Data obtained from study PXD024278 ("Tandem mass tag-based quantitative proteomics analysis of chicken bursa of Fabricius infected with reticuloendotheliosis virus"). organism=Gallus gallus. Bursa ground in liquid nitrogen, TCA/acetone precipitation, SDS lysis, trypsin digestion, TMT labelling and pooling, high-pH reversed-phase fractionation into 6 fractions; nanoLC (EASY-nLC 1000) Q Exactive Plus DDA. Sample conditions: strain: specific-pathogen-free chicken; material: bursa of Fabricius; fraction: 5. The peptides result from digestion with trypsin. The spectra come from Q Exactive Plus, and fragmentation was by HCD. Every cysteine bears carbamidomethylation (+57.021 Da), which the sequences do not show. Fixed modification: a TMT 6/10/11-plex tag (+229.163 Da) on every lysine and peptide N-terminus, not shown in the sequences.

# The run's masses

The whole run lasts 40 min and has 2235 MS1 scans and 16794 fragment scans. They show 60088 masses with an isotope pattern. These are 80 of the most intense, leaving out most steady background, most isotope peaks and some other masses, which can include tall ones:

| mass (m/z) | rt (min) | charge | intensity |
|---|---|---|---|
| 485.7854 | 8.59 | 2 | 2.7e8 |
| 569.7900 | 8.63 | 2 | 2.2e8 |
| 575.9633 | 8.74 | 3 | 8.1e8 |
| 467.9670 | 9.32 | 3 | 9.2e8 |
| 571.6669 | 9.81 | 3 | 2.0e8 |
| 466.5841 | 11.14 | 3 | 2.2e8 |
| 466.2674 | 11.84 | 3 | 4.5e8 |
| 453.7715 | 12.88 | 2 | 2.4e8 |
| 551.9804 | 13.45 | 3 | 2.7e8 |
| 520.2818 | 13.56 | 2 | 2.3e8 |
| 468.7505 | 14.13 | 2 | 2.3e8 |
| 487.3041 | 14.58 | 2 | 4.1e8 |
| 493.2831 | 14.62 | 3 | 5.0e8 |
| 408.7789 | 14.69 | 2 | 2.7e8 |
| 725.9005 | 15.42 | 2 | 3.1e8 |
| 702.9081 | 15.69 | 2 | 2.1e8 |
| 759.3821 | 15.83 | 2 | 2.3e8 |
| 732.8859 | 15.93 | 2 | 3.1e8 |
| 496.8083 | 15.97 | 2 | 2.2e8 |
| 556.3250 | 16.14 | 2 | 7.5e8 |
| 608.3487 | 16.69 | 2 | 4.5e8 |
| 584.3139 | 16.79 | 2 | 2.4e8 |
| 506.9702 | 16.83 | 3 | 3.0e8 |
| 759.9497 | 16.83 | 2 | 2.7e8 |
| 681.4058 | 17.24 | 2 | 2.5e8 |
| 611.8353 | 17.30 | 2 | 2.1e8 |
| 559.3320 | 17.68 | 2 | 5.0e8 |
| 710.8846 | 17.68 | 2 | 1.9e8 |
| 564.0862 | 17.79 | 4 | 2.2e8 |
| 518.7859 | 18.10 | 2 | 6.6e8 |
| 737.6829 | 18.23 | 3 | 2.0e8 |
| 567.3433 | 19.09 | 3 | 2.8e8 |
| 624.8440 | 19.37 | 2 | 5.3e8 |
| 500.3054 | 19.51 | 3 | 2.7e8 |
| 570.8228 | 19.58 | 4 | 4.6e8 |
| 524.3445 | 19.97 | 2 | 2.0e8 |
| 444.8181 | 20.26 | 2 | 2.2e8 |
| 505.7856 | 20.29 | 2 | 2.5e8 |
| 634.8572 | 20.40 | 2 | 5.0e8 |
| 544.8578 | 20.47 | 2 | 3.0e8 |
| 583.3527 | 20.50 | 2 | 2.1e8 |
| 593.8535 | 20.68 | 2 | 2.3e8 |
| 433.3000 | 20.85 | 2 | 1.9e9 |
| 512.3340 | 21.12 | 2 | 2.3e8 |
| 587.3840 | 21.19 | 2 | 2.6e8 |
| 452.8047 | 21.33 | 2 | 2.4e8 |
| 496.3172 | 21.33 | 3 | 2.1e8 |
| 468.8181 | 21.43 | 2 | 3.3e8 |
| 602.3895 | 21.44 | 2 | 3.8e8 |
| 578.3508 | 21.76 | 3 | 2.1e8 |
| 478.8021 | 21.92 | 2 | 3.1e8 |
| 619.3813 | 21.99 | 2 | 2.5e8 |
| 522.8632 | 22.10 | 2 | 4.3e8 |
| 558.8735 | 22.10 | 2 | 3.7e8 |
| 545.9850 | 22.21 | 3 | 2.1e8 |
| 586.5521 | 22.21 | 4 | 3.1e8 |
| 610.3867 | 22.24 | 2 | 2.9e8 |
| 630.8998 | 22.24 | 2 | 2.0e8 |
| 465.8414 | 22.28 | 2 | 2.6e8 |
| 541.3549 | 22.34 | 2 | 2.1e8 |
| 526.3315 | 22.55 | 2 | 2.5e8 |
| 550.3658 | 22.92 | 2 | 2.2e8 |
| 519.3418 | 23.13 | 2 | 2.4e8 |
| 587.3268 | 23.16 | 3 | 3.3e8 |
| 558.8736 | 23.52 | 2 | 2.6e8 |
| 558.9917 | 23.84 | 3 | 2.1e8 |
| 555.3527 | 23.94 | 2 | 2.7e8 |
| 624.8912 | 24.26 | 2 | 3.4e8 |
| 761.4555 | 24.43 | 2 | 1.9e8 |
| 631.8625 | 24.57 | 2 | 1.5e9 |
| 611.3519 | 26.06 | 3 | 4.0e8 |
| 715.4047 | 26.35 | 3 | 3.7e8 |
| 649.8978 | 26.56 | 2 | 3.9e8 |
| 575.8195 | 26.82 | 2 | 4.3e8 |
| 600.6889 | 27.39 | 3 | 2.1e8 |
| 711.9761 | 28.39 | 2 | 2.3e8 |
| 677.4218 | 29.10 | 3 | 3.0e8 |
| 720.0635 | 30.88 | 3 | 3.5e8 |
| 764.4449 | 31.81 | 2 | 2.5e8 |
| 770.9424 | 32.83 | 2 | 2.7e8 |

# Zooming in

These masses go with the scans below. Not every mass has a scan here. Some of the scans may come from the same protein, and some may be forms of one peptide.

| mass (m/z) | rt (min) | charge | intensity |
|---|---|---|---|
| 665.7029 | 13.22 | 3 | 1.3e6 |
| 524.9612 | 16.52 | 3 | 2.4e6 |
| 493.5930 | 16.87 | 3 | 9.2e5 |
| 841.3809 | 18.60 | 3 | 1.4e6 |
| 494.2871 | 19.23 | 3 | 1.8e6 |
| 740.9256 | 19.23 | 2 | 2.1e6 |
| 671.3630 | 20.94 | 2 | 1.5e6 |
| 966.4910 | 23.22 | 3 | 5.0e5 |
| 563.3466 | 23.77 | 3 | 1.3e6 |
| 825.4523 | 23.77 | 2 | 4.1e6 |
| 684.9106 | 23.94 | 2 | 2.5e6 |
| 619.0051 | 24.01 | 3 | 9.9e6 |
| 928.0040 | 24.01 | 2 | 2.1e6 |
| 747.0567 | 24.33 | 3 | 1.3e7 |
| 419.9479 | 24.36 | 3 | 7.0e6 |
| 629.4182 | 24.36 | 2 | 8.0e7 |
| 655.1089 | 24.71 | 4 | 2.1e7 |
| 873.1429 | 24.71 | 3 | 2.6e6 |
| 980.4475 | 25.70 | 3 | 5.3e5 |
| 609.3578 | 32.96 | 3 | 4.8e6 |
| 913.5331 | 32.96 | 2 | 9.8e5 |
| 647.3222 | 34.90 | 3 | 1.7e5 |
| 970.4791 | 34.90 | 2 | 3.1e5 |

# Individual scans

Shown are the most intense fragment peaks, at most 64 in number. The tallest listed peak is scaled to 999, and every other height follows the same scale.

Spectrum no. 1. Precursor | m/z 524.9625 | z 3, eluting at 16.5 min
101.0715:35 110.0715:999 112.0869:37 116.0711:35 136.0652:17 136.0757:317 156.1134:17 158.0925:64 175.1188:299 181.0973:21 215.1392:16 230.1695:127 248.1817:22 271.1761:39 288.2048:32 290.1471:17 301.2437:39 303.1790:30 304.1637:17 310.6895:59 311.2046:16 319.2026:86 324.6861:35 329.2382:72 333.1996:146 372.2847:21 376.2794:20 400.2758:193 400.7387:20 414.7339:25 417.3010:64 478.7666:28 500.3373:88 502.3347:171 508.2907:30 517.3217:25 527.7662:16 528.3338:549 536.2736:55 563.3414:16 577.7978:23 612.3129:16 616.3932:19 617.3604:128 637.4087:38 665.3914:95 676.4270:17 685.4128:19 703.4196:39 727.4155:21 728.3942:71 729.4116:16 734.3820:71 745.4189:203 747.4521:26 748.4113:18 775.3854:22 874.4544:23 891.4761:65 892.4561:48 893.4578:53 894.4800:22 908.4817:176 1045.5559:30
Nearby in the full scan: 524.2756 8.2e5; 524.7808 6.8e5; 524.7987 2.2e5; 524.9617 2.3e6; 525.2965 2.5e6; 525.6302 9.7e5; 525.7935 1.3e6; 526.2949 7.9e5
Peak assignments: y1 175.1188 | y2 288.2048 | y4 502.3347 | y5 617.3604 | y6 745.4189 | y7 908.4817 | b1 329.2382 | b2 400.2758 | b3 528.3338 | b4 665.3914 | b4 2+ 333.1996 | b5 2+ 414.7339 | b7 2+ 536.2736 | y1-NH3 158.0925 | y2-NH3 271.1761 | y6-H2O 727.4155 | y6-NH3 728.3942 | b4-NH3 2+ 324.6861 | b7-NH3 2+ 527.7662 | b8-H2O 2+ 577.7978 | a1 301.2437 | a2 372.2847 | a3 500.3373 | int(TL) 215.1392 | Imm-Q 101.0715 | Imm-H 110.0715 | Imm-R-NH3 112.0869 | Imm-Y 136.0757 | intact tag 230.1695
Suggested sequence: VAQHYQDTLLR
How sure: 99%
Other possibilities: none

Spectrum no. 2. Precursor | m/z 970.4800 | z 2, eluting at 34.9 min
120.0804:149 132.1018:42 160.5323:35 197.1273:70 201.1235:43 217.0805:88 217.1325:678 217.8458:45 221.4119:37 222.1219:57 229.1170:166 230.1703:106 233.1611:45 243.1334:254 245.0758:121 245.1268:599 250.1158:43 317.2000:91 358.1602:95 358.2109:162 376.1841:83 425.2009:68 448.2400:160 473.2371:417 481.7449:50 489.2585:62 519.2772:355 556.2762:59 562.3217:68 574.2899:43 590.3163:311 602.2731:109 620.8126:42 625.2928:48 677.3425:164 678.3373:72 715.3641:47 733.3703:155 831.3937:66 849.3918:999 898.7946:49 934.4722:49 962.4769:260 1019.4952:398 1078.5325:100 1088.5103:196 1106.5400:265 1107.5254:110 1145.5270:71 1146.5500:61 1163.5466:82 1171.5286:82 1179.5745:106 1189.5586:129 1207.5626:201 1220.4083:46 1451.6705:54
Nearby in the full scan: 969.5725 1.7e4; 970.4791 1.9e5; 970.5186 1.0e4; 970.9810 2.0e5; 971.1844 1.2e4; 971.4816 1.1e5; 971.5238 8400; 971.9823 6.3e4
Peak assignments: y1 132.1018 | y4 489.2585 | y6 733.3703 | b1 317.2000 | b2 448.2400 | b3 519.2772 | b4 590.3163 | b5 677.3425 | b7 849.3918 | b8 962.4769 | b9 1019.4952 | b10 1106.5400 | b11 1207.5626 | y2-H2O 243.1334 | y3-H2O 358.1602 | y6-H2O 715.3641 | b7-H2O 831.3937 | b10-H2O 1088.5103 | b11-H2O 1189.5586 | a4 562.3217 | a10 1078.5325 | a11 1179.5745 | int(DL-CO) 201.1235 | int(DE-CO) 217.0805 | int(PF-CO) 217.1325 | int(DL) 229.1170 | int(DE) 245.0758 | int(PF) 245.1268 | int(PFL) 358.2109 | int(FLD) 376.1841 | int(PFLD) 473.2371 | Imm-F 120.0804 | intact tag 230.1703
Suggested sequence: SMAASGDLGSTPFLDEL
How sure: 99%
Other possibilities: none

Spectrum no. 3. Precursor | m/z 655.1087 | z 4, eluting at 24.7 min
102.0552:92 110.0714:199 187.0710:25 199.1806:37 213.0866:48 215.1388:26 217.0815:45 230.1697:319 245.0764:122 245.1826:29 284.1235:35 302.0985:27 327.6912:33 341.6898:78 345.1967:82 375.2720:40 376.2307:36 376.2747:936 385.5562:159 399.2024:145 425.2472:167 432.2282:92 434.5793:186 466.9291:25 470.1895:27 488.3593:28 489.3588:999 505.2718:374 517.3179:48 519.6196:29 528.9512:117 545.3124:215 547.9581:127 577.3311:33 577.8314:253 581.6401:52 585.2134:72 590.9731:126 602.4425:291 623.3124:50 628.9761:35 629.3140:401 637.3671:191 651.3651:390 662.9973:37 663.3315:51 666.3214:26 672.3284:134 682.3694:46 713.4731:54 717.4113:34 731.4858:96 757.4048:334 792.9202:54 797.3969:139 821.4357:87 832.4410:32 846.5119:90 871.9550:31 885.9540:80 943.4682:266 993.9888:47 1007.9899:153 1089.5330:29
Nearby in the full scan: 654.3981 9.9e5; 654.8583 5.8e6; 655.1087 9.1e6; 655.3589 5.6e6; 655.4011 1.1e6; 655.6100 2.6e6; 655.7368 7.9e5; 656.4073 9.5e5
Peak assignments: y1 376.2747 | y2 489.3588 | y2 2+ 245.1826 | y3 602.4425 | y4 731.4858 | y5 846.5119 | b1 345.1967 | b2 432.2282 | b3 545.3124 | b4 682.3694 | b4 2+ 341.6898 | b5 797.3969 | b5 2+ 399.2024 | b6 2+ 577.8314 | b6 3+ 385.5562 | b7 2+ 651.3651 | b7 3+ 434.5793 | b8 3+ 466.9291 | b9 2+ 757.4048 | b9 3+ 505.2718 | b10 2+ 792.9202 | b10 3+ 528.9512 | b11 2+ 821.4357 | b11 3+ 547.9581 | b12 2+ 885.9540 | b12 3+ 590.9731 | b13 2+ 943.4682 | b13 3+ 629.3140 | b14 2+ 1007.9899 | b14 3+ 672.3284 | y4-H2O 713.4731 | a3 517.3179 | int(DA) 187.0710 | int(PD) 213.0866 | int(ED-CO) 217.0815 | int(ED) 245.0764 | int(PDA) 284.1235 | int(GED) 302.0985 | int(PDAGE) 470.1895 | int(PDAGED) 585.2134 | int(DKFP) 717.4113 | Imm-E 102.0552 | Imm-H 110.0714 | intact tag 230.1697
Suggested sequence: DSLHDKFPDAGEDELLK with an M+1 precursor
How sure: 99%
Other possibilities: none

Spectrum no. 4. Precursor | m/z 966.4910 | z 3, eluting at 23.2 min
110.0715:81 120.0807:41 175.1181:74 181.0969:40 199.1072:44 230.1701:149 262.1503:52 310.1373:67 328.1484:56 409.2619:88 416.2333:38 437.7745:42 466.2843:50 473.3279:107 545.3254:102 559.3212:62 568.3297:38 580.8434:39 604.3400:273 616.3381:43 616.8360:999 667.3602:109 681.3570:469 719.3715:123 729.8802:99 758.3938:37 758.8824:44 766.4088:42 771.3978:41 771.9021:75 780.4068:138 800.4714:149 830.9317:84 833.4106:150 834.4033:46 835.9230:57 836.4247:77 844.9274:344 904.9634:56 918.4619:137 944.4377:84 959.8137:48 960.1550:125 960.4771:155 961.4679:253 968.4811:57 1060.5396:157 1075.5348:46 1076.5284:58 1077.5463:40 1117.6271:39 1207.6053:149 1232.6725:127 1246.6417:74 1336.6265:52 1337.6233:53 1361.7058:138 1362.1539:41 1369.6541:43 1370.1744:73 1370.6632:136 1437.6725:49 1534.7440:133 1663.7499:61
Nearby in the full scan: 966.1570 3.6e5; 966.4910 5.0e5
Peak assignments: y1 175.1181 | y2 262.1503 | y5 604.3400 | y6 719.3715 | y7 833.4106 | y8 961.4679 | y9 1060.5396 | y10 1207.6053 | y13 1534.7440 | b3 2+ 409.2619 | b4 2+ 437.7745 | b5 2+ 466.2843 | b6 1117.6271 | b6 2+ 559.3212 | b7 1232.6725 | b7 2+ 616.8360 | b8 1361.7058 | b8 2+ 681.3570 | b9 2+ 729.8802 | b10 2+ 780.4068 | b11 2+ 844.9274 | b12 2+ 918.4619 | y8-NH3 944.4377 | b10-H2O 2+ 771.3978 | b10-NH3 2+ 771.9021 | b11-H2O 2+ 835.9230 | b11-NH3 2+ 836.4247 | parent-H2O 3+ 959.8137 | parent-NH3 3+ 960.1550 | int(PT-H2O) 181.0969 | int(PT) 199.1072 | int(EPT-H2O) 310.1373 | int(EPT) 328.1484 | Imm-F 120.0807 | intact tag 230.1701
Suggested sequence: TKEGGWDEPTEFVQNDTQLSR with an M+2 precursor
How sure: 99%
Other possibilities: none

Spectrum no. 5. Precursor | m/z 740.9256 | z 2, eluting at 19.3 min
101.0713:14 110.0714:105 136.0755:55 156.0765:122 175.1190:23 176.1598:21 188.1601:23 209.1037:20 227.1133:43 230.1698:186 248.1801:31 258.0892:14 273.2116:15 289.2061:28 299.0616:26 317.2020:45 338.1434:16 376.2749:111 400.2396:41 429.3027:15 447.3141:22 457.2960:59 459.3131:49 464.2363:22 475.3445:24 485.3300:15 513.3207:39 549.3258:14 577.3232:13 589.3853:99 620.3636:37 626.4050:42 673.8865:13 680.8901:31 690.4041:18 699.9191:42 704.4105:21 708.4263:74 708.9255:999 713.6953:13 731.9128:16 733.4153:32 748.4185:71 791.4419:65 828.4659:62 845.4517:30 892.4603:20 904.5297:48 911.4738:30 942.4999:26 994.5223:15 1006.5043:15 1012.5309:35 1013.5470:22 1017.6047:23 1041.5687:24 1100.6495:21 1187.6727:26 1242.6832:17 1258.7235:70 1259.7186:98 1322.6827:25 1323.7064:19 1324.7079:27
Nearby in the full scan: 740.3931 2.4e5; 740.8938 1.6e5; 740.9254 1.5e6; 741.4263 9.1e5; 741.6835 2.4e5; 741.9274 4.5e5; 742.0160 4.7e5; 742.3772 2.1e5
Peak assignments: y1 376.2749 | y2 475.3445 | y3 589.3853 | y4 704.4105 | y5 791.4419 | y6 904.5297 | y7 1017.6047 | b1 317.2020 | b2 464.2363 | b3 577.3232 | b4 690.4041 | b6 892.4603 | b7 1006.5043 | y8-CH4SO 1100.6495 | b2-CH4SO 400.2396 | b3-CH4SO 513.3207 | b4-CH4SO 626.4050 | b6-CH4SO 828.4659 | b8-CH4SO 1041.5687 | a1 289.2061 | a3 549.3258 | parent-CH4SO 2+ 708.9255 | parent-H2O 2+ 731.9128 | intact tag 230.1698
Suggested sequence: SM[+15.9949]ILSDNVK
How sure: 99%
Other possibilities: none

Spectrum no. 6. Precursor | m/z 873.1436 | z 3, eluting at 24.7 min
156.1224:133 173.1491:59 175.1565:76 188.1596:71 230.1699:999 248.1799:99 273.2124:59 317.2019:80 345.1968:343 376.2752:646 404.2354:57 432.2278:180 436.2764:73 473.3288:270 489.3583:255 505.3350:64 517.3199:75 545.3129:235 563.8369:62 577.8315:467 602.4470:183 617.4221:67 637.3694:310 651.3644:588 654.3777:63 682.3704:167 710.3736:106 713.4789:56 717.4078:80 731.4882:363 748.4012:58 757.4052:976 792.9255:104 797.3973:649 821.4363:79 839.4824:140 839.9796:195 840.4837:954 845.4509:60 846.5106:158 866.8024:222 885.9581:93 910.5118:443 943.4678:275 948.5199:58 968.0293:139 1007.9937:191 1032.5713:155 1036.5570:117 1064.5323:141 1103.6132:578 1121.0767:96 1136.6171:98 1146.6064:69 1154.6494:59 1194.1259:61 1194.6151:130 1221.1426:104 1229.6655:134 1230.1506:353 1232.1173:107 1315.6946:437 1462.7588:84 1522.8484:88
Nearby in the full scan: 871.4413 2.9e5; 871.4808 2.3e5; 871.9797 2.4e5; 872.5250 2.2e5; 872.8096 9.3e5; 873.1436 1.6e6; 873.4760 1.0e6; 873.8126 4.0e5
Peak assignments: y1 376.2752 | y2 489.3583 | y3 602.4470 | y4 731.4882 | y5 846.5106 | y7 1032.5713 | y8 1103.6132 | y10 1315.6946 | y11 1462.7588 | y12 2+ 910.5118 | y13 2+ 968.0293 | y14 2+ 1036.5570 | y16 2+ 1136.6171 | b1 345.1968 | b2 432.2278 | b3 545.3129 | b4 682.3704 | b5 797.3973 | b6 1154.6494 | b6 2+ 577.8315 | b7 2+ 651.3644 | b9 2+ 757.4052 | b10 2+ 792.9255 | b11 2+ 821.4363 | b12 2+ 885.9581 | b13 2+ 943.4678 | b14 2+ 1007.9937 | b15 2+ 1064.5323 | b16 2+ 1121.0767 | y4-H2O 713.4789 | b9-H2O 2+ 748.4012 | a1 317.2019 | a2 404.2354 | a3 517.3199 | a4 654.3777 | parent-H2O 3+ 866.8024 | int(KF) 505.3350 | int(DKFP) 717.4078 | intact tag 230.1699
Suggested sequence: DSLHDKFPDAGEDELLK with an M+1 precursor
How sure: 99%
Other possibilities: none

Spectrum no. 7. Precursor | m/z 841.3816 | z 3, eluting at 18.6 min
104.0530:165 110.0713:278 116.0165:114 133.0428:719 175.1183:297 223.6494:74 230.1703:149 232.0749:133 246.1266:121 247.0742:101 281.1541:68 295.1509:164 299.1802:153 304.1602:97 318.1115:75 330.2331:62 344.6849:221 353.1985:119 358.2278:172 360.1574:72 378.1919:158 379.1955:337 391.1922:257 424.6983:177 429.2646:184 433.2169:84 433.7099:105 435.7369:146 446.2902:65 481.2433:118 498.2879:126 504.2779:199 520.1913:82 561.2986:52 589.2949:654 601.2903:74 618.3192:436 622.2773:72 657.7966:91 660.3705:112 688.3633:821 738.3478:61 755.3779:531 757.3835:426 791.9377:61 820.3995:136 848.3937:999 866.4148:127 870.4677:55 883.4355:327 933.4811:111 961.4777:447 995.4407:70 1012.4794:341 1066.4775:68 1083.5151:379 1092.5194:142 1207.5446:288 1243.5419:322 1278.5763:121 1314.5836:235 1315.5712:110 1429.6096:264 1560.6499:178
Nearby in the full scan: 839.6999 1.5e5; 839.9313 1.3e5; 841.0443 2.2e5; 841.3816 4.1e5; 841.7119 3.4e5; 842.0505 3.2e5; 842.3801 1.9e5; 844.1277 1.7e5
Peak assignments: y1 175.1183 | y2 304.1602 | y3 391.1922 | y4 504.2779 | y5 618.3192 | y6 755.3779 | y6 2+ 378.1919 | y7 883.4355 | y8 1012.4794 | y9 1083.5151 | y10 1243.5419 | y10 2+ 622.2773 | y11 1314.5836 | y11 2+ 657.7966 | y12 1429.6096 | y13 1560.6499 | b1 358.2278 | b2 429.2646 | b3 589.2949 | b4 688.3633 | b5 848.3937 | b6 961.4777 | b7 1092.5194 | b8 1207.5446 | b9 1278.5763 | y5-NH3 601.2903 | y6-NH3 738.3478 | y7-NH3 866.4148 | y7-H2O 2+ 433.2169 | y7-NH3 2+ 433.7099 | a1 330.2331 | a3 561.2986 | a4 660.3705 | a5 820.3995 | a6 933.4811 | int(AC) 232.0749 | int(MD) 247.0742 | int(MDA) 318.1115 | int(IMD) 360.1574 | int(CIMD) 520.1913 | Imm-M 104.0530 | Imm-H 110.0713 | Imm-C(cam) 133.0428 | intact tag 230.1703
Suggested sequence: QACVCIMDACAEQHNLSER with an M+1 precursor
How sure: 99%
Other possibilities: none

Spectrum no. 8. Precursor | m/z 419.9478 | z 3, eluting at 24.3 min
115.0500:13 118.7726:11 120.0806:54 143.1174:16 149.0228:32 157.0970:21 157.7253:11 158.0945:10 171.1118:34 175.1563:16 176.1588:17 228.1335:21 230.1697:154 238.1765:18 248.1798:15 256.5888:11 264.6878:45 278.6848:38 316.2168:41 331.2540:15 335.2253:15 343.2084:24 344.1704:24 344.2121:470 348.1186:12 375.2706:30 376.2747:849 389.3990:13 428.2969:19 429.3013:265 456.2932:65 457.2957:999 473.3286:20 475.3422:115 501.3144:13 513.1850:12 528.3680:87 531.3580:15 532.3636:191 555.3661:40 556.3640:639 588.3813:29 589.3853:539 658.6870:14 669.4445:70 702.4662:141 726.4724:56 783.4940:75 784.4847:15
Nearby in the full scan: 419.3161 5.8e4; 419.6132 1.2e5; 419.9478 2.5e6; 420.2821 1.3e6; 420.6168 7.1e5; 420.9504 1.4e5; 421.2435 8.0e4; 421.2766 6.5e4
Peak assignments: y1 376.2747 | y2 475.3422 | y2 2+ 238.1765 | y3 589.3853 | y4 702.4662 | b3 556.3640 | b4 669.4445 | b5 783.4940 | a3 528.3680 | int(NL) 228.1335 | intact tag 230.1697
Suggested sequence: LVNLNVK
How sure: 85%
Other possibilities: LNVLNVK [10%]

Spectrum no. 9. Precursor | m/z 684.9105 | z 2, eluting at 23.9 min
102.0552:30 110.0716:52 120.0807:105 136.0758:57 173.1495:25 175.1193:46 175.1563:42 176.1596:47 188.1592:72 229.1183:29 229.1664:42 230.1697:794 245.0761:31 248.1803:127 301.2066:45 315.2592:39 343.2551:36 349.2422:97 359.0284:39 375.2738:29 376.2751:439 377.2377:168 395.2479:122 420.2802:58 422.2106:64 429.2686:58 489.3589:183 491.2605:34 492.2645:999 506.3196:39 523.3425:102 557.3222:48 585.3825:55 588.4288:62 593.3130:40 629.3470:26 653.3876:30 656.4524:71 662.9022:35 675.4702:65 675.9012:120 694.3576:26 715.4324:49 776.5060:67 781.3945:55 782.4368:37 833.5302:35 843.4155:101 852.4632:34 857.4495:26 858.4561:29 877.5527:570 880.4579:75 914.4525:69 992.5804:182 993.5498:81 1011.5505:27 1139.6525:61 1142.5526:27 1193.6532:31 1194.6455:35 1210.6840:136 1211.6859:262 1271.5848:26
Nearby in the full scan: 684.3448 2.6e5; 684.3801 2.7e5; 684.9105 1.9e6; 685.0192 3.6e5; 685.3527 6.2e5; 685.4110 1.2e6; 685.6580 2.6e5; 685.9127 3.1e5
Peak assignments: y1 376.2751 | y2 489.3589 | y3 588.4288 | y5 776.5060 | y6 877.5527 | y7 992.5804 | b1 377.2377 | b2 492.2645 | b3 593.3130 | b4 694.3576 | b5 781.3945 | b6 880.4579 | b7 993.5498 | a1 349.2422 | a6 852.4632 | parent-H2O 2+ 675.9012 | Imm-F 120.0807 | intact tag 230.1697
Suggested sequence: FN[+0.9840]TTSVIK
How sure: 99%
Other possibilities: none

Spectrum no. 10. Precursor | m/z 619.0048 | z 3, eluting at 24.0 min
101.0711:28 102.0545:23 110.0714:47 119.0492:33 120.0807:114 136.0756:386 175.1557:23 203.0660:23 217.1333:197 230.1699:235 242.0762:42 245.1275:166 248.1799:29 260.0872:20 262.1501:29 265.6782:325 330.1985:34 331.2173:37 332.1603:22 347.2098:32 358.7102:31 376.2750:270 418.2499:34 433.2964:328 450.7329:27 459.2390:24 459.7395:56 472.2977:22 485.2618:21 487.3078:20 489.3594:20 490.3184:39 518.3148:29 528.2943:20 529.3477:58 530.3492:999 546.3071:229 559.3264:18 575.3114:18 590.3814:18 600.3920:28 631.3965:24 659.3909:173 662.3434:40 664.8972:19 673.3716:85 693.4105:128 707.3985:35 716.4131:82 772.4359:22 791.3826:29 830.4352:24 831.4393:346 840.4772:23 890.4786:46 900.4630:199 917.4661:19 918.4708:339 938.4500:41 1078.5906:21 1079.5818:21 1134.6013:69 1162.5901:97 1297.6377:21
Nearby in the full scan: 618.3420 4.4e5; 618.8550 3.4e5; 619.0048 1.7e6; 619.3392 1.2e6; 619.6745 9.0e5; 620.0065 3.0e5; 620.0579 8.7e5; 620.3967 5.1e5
Peak assignments: y1 376.2750 | y2 433.2964 | y3 530.3492 | y3 2+ 265.6782 | y4 693.4105 | y4 2+ 347.2098 | y5 840.4772 | b1 331.2173 | b2 418.2499 | b3 546.3071 | b4 659.3909 | b5 716.4131 | b6 831.4393 | b7 918.4708 | b9 1162.5901 | b3-H2O 528.2943 | b7-H2O 900.4630 | a3 518.3148 | a4 631.3965 | a7 890.4786 | a9 1134.6013 | int(DS) 203.0660 | int(PF-CO) 217.1333 | int(GDS-H2O) 242.0762 | int(PF) 245.1275 | int(GDS) 260.0872 | int(SPF) 332.1603 | Imm-Q 101.0711 | Imm-F 120.0807 | Imm-Y 136.0756 | intact tag 230.1699
Suggested sequence: TSQLGDSPFYPGK
How sure: 99%
Other possibilities: none

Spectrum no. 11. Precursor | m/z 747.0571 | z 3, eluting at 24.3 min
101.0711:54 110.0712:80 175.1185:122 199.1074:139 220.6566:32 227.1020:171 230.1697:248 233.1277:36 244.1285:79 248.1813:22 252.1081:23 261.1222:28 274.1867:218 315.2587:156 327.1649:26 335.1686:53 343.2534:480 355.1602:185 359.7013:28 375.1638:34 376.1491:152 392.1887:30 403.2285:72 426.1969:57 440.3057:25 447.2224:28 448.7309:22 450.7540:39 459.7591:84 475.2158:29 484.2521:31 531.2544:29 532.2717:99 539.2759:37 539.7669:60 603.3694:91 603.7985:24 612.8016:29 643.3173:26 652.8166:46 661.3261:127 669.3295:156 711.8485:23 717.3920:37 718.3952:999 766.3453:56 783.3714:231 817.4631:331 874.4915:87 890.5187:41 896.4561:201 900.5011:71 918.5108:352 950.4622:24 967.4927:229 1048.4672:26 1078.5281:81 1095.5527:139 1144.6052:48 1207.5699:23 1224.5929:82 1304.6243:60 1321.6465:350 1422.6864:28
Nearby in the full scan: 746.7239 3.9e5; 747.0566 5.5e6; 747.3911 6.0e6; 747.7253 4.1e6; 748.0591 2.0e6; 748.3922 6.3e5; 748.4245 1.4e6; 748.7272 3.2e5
Peak assignments: y1 175.1185 | y2 274.1867 | y3 403.2285 | y4 532.2717 | y5 669.3295 | y5 2+ 335.1686 | y6 783.3714 | y6 2+ 392.1887 | y7 896.4561 | y7 2+ 448.7309 | y8 967.4927 | y8 2+ 484.2521 | y9 1095.5527 | y10 1224.5929 | y10 2+ 612.8016 | y11 1321.6465 | y11 2+ 661.3261 | y12 1422.6864 | y12 2+ 711.8485 | b1 343.2534 | b2 440.3057 | b3 603.3694 | b4 718.3952 | b5 817.4631 | b6 918.5108 | b8 1144.6052 | y6-NH3 766.3453 | y8-NH3 950.4622 | y9-NH3 1078.5281 | y9-H2O 2+ 539.2759 | y9-NH3 2+ 539.7669 | y10-NH3 1207.5699 | y10-H2O 2+ 603.7985 | y11-NH3 1304.6243 | y11-NH3 2+ 652.8166 | b6-H2O 900.5011 | a1 315.2587 | a6 890.5187 | int(TP) 199.1074 | int(PE) 227.1020 | int(PY-CO) 233.1277 | int(NH) 252.1081 | int(PY) 261.1222 | int(PEQ) 355.1602 | int(PYD) 376.1491 | int(PEQA) 426.1969 | int(PYDV) 475.2158 | Imm-Q 101.0711 | Imm-H 110.0712 | intact tag 230.1697
Suggested sequence: LPYDVTPEQALNHEEVR
How sure: 99%
Other possibilities: none

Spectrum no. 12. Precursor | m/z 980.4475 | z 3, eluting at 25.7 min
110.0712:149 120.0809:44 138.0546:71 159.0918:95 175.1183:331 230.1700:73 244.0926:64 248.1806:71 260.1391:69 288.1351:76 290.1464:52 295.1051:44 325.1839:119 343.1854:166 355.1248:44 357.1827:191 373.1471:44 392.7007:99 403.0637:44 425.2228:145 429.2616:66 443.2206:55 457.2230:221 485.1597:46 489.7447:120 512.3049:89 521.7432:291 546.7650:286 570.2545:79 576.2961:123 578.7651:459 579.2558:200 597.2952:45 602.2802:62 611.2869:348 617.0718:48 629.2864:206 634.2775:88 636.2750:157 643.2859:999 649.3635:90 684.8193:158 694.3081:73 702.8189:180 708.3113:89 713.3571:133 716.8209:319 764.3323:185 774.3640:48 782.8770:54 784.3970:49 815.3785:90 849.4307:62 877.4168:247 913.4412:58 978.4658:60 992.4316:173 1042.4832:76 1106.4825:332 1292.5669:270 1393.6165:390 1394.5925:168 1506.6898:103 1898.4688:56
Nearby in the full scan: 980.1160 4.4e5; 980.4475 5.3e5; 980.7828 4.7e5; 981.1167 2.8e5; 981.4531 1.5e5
Peak assignments: y1 175.1183 | y2 290.1464 | y5 636.2750 | y6 764.3323 | y7 877.4168 | y8 992.4316 | y9 1106.4825 | y10 1292.5669 | y11 1393.6165 | y12 1506.6898 | b2 429.2616 | b3 576.2961 | b4 713.3571 | b4 2+ 357.1827 | b5 784.3970 | b5 2+ 392.7007 | b6 913.4412 | b6 2+ 457.2230 | b7 1042.4832 | b7 2+ 521.7432 | b8 2+ 578.7651 | b9 2+ 643.2859 | b10 2+ 716.8209 | b3-CH4SO 512.3049 | b4-CH4SO 649.3635 | b8-NH3 2+ 570.2545 | b9-H2O 2+ 634.2775 | b10-NH3 2+ 708.3113 | b12-NH3 2+ 815.3785 | int(EN) 244.0926 | int(TW-CO) 260.1391 | int(TW) 288.1351 | Imm-H 110.0712 | Imm-F 120.0809 | Imm-W 159.0918 | intact tag 230.1700
Suggested sequence: AQM[+15.9949]HAEENEFITWNDIQSCVDR with an M+1 precursor
How sure: 99%
Other possibilities: none

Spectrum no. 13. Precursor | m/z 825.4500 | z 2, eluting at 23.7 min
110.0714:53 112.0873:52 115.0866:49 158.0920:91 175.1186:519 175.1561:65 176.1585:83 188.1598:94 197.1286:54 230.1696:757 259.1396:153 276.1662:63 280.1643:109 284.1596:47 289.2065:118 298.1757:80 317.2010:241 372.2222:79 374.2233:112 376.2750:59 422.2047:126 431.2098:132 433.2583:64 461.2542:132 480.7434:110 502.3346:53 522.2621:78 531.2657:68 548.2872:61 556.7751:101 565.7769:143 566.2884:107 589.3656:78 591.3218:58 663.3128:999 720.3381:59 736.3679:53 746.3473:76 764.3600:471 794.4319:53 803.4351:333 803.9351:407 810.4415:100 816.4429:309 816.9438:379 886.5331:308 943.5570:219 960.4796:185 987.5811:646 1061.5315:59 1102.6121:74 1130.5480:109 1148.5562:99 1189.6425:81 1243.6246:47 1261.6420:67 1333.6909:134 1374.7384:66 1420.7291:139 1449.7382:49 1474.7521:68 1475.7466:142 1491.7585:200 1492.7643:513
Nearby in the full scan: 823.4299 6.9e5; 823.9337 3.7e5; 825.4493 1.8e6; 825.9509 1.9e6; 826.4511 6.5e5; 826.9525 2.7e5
Peak assignments: y1 175.1186 | y2 276.1662 | y4 502.3346 | y5 589.3656 | y8 886.5331 | y9 987.5811 | y10 1102.6121 | y11 1189.6425 | y13 1333.6909 | b1 317.2010 | b2 374.2233 | b3 461.2542 | b4 548.2872 | b5 663.3128 | b6 764.3600 | b8 960.4796 | b9 1061.5315 | b10 1148.5562 | b11 1261.6420 | b12 1374.7384 | y1-NH3 158.0920 | y2-NH3 259.1396 | y3-NH3 372.2222 | b6-H2O 746.3473 | b10-H2O 1130.5480 | b11-H2O 1243.6246 | a1 289.2065 | a3 433.2583 | a6 736.3679 | parent-H2O 2+ 816.4429 | int(PV) 197.1286 | int(TPV-H2O) 280.1643 | int(TPV) 298.1757 | Imm-R-NH3 112.0873 | intact tag 230.1696 | parent-H2O 2+ isotope 816.9438
Suggested sequence: SGSSDTPVTSLLTR
How sure: 99%
Other possibilities: none

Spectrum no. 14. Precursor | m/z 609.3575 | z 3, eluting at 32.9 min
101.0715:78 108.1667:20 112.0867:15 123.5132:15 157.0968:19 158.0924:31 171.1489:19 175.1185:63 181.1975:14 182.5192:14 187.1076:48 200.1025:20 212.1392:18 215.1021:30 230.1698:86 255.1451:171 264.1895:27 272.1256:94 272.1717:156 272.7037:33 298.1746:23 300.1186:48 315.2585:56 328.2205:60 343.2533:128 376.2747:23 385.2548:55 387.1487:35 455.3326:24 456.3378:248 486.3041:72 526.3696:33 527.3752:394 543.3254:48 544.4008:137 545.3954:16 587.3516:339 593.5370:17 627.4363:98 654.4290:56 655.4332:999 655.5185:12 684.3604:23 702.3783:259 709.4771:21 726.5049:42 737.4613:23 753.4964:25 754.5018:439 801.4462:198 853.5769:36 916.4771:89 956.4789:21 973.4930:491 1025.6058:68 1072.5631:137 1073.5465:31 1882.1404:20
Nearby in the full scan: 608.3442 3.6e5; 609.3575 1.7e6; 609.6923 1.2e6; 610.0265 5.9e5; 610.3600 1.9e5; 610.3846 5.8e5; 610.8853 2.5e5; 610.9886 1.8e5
Peak assignments: y1 175.1185 | y2 272.1717 | y3 385.2548 | y4 486.3041 | y5 587.3516 | y6 702.3783 | y7 801.4462 | y8 916.4771 | y9 973.4930 | y10 1072.5631 | b1 343.2533 | b2 456.3378 | b3 527.3752 | b4 655.4332 | b5 754.5018 | b6 853.5769 | y1-NH3 158.0924 | y2-NH3 255.1451 | y6-H2O 684.3604 | a1 315.2585 | a4 627.4363 | a5 726.5049 | int(VG) 157.0968 | int(DV-CO) 187.1076 | int(AQ) 200.1025 | int(DV) 215.1021 | int(VGD) 272.1256 | int(GDVD) 387.1487 | Imm-Q 101.0715 | Imm-R-NH3 112.0867 | intact tag 230.1698
Suggested sequence: ILAQVVGDVDTTLPR
How sure: 99%
Other possibilities: none

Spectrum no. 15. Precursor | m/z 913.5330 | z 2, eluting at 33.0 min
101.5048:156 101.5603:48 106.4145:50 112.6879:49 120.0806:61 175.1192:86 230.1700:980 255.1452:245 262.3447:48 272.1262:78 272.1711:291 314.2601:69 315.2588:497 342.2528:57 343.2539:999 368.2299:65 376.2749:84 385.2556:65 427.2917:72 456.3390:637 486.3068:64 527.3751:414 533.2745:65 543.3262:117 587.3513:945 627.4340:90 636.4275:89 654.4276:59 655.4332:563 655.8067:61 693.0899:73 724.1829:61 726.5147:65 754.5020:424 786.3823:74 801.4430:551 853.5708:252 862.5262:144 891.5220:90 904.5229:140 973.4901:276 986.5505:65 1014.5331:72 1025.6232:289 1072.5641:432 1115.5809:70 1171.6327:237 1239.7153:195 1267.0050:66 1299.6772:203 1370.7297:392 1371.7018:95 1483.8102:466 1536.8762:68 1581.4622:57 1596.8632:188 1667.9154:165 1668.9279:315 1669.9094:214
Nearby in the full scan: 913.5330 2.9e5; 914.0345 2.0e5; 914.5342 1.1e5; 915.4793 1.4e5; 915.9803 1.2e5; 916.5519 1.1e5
Same neutral mass as scan 14, in a different charge state and at about the same time. Shared peaks include that scan's y1, y2, y3, y4, y5, y7, y9 and y10.
Peak assignments: y1 175.1192 | y2 272.1711 | y3 385.2556 | y4 486.3068 | y5 587.3513 | y7 801.4430 | y9 973.4901 | y10 1072.5641 | y11 1171.6327 | y13 1370.7297 | y14 1483.8102 | b1 343.2539 | b2 456.3390 | b3 527.3751 | b4 655.4332 | b5 754.5020 | b6 853.5708 | b8 1025.6232 | b10 1239.7153 | y2-NH3 255.1452 | y3-NH3 368.2299 | b13-H2O 1536.8762 | a1 315.2588 | parent-H2O 2+ 904.5229 | int(VGD) 272.1262 | intact tag 230.1700
Suggested sequence: ILAQVVGDVDTTLPR
How sure: 99%
Other possibilities: none

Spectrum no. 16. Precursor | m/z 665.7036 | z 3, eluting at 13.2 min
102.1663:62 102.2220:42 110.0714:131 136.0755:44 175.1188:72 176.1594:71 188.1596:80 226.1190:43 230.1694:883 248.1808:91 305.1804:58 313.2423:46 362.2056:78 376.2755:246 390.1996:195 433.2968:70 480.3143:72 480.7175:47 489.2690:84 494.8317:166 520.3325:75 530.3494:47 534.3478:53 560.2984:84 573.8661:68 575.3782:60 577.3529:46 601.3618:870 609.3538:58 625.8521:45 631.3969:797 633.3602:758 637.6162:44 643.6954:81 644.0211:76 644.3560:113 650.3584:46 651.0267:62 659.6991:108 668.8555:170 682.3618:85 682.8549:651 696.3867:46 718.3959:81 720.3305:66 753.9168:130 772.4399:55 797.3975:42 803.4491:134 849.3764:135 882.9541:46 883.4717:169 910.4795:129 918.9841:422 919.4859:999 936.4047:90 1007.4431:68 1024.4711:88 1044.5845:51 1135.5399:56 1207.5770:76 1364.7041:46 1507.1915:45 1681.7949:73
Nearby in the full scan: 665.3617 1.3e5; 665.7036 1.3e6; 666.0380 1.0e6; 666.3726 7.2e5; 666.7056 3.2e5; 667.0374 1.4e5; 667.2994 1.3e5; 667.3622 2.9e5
Peak assignments: y1 376.2755 | y3 534.3478 | y4 631.3969 | y5 2+ 494.8317 | y6 2+ 530.3494 | y7 2+ 573.8661 | y9 2+ 718.3959 | y10 2+ 753.9168 | y11 2+ 803.4491 | b1 390.1996 | b2 489.2690 | b3 560.2984 | b4 720.3305 | b5 849.3764 | b6 936.4047 | b7 1007.4431 | b8 1364.7041 | b8 2+ 682.8549 | a1 362.2056 | parent-H2O 3+ 659.6991 | intact tag 230.1694
Suggested sequence: CVACESAKPGTK
How sure: 99%
Other possibilities: none

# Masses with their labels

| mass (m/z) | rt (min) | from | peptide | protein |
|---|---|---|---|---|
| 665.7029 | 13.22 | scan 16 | CVACESAKPGTK | NUP153 |
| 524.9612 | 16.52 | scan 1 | VAQHYQDTLLR | IQGAP1 |
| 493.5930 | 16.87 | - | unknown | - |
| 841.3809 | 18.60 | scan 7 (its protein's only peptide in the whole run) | QACVCIMDACAEQHNLSER with an M+1 precursor | NCKAP1L (rests on one peptide) |
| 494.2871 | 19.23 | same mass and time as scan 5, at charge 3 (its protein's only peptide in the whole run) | SM[+15.9949]ILSDNVK | ARHGAP15 (rests on one peptide) |
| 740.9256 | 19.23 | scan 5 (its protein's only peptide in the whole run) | SM[+15.9949]ILSDNVK | ARHGAP15 (rests on one peptide) |
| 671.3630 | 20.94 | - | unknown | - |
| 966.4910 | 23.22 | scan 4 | TKEGGWDEPTEFVQNDTQLSR with an M+2 precursor | IQGAP1 |
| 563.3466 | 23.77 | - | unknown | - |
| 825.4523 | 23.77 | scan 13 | SGSSDTPVTSLLTR | NUP153 |
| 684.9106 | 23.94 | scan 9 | FN[+0.9840]TTSVIK | EFTUD2 |
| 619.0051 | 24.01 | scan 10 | TSQLGDSPFYPGK | NUP153 |
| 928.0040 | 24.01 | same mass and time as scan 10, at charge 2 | TSQLGDSPFYPGK | NUP153 |
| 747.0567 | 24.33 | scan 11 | LPYDVTPEQALNHEEVR | IQGAP1 |
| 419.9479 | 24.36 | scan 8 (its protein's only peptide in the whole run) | LVNLNVK | PTBP2 (rests on one peptide) |
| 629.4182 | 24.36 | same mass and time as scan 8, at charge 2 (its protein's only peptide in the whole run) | LVNLNVK | PTBP2 (rests on one peptide) |
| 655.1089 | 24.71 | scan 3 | DSLHDKFPDAGEDELLK with an M+1 precursor | IQGAP1 |
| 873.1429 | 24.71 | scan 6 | DSLHDKFPDAGEDELLK with an M+1 precursor | IQGAP1 |
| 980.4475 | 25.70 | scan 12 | AQM[+15.9949]HAEENEFITWNDIQSCVDR with an M+1 precursor | IQGAP1 |
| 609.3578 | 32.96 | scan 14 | ILAQVVGDVDTTLPR | EFTUD2 |
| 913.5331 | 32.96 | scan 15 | ILAQVVGDVDTTLPR | EFTUD2 |
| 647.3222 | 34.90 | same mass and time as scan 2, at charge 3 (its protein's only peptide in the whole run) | SMAASGDLGSTPFLDEL | UQCRC2 (rests on one peptide) |
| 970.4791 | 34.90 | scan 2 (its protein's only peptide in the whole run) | SMAASGDLGSTPFLDEL | UQCRC2 (rests on one peptide) |

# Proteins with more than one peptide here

- Scans 1, 3, 4, 6, 11 and 12: 5 peptides of IQ motif containing GTPase activating protein 3 (IQGAP1, A0A8V0WZC4). These scans cover residues 538-559, 607-617, 734-754, 1144-1160 and 1201-1217 of its 1689 residues.
- Scans 9, 14 and 15: 2 peptides of 116 kDa U5 small nuclear ribonucleoprotein component (EFTUD2, Q5F3X4). These scans cover residues 380-394 and 582-589 of its 972 residues.
- Scans 10, 13 and 16: 3 peptides of Nuclear pore complex protein Nup153 (NUP153, A0A8V0YGY2). These scans cover residues 250-262, 557-570 and 865-876 of its 1455 residues.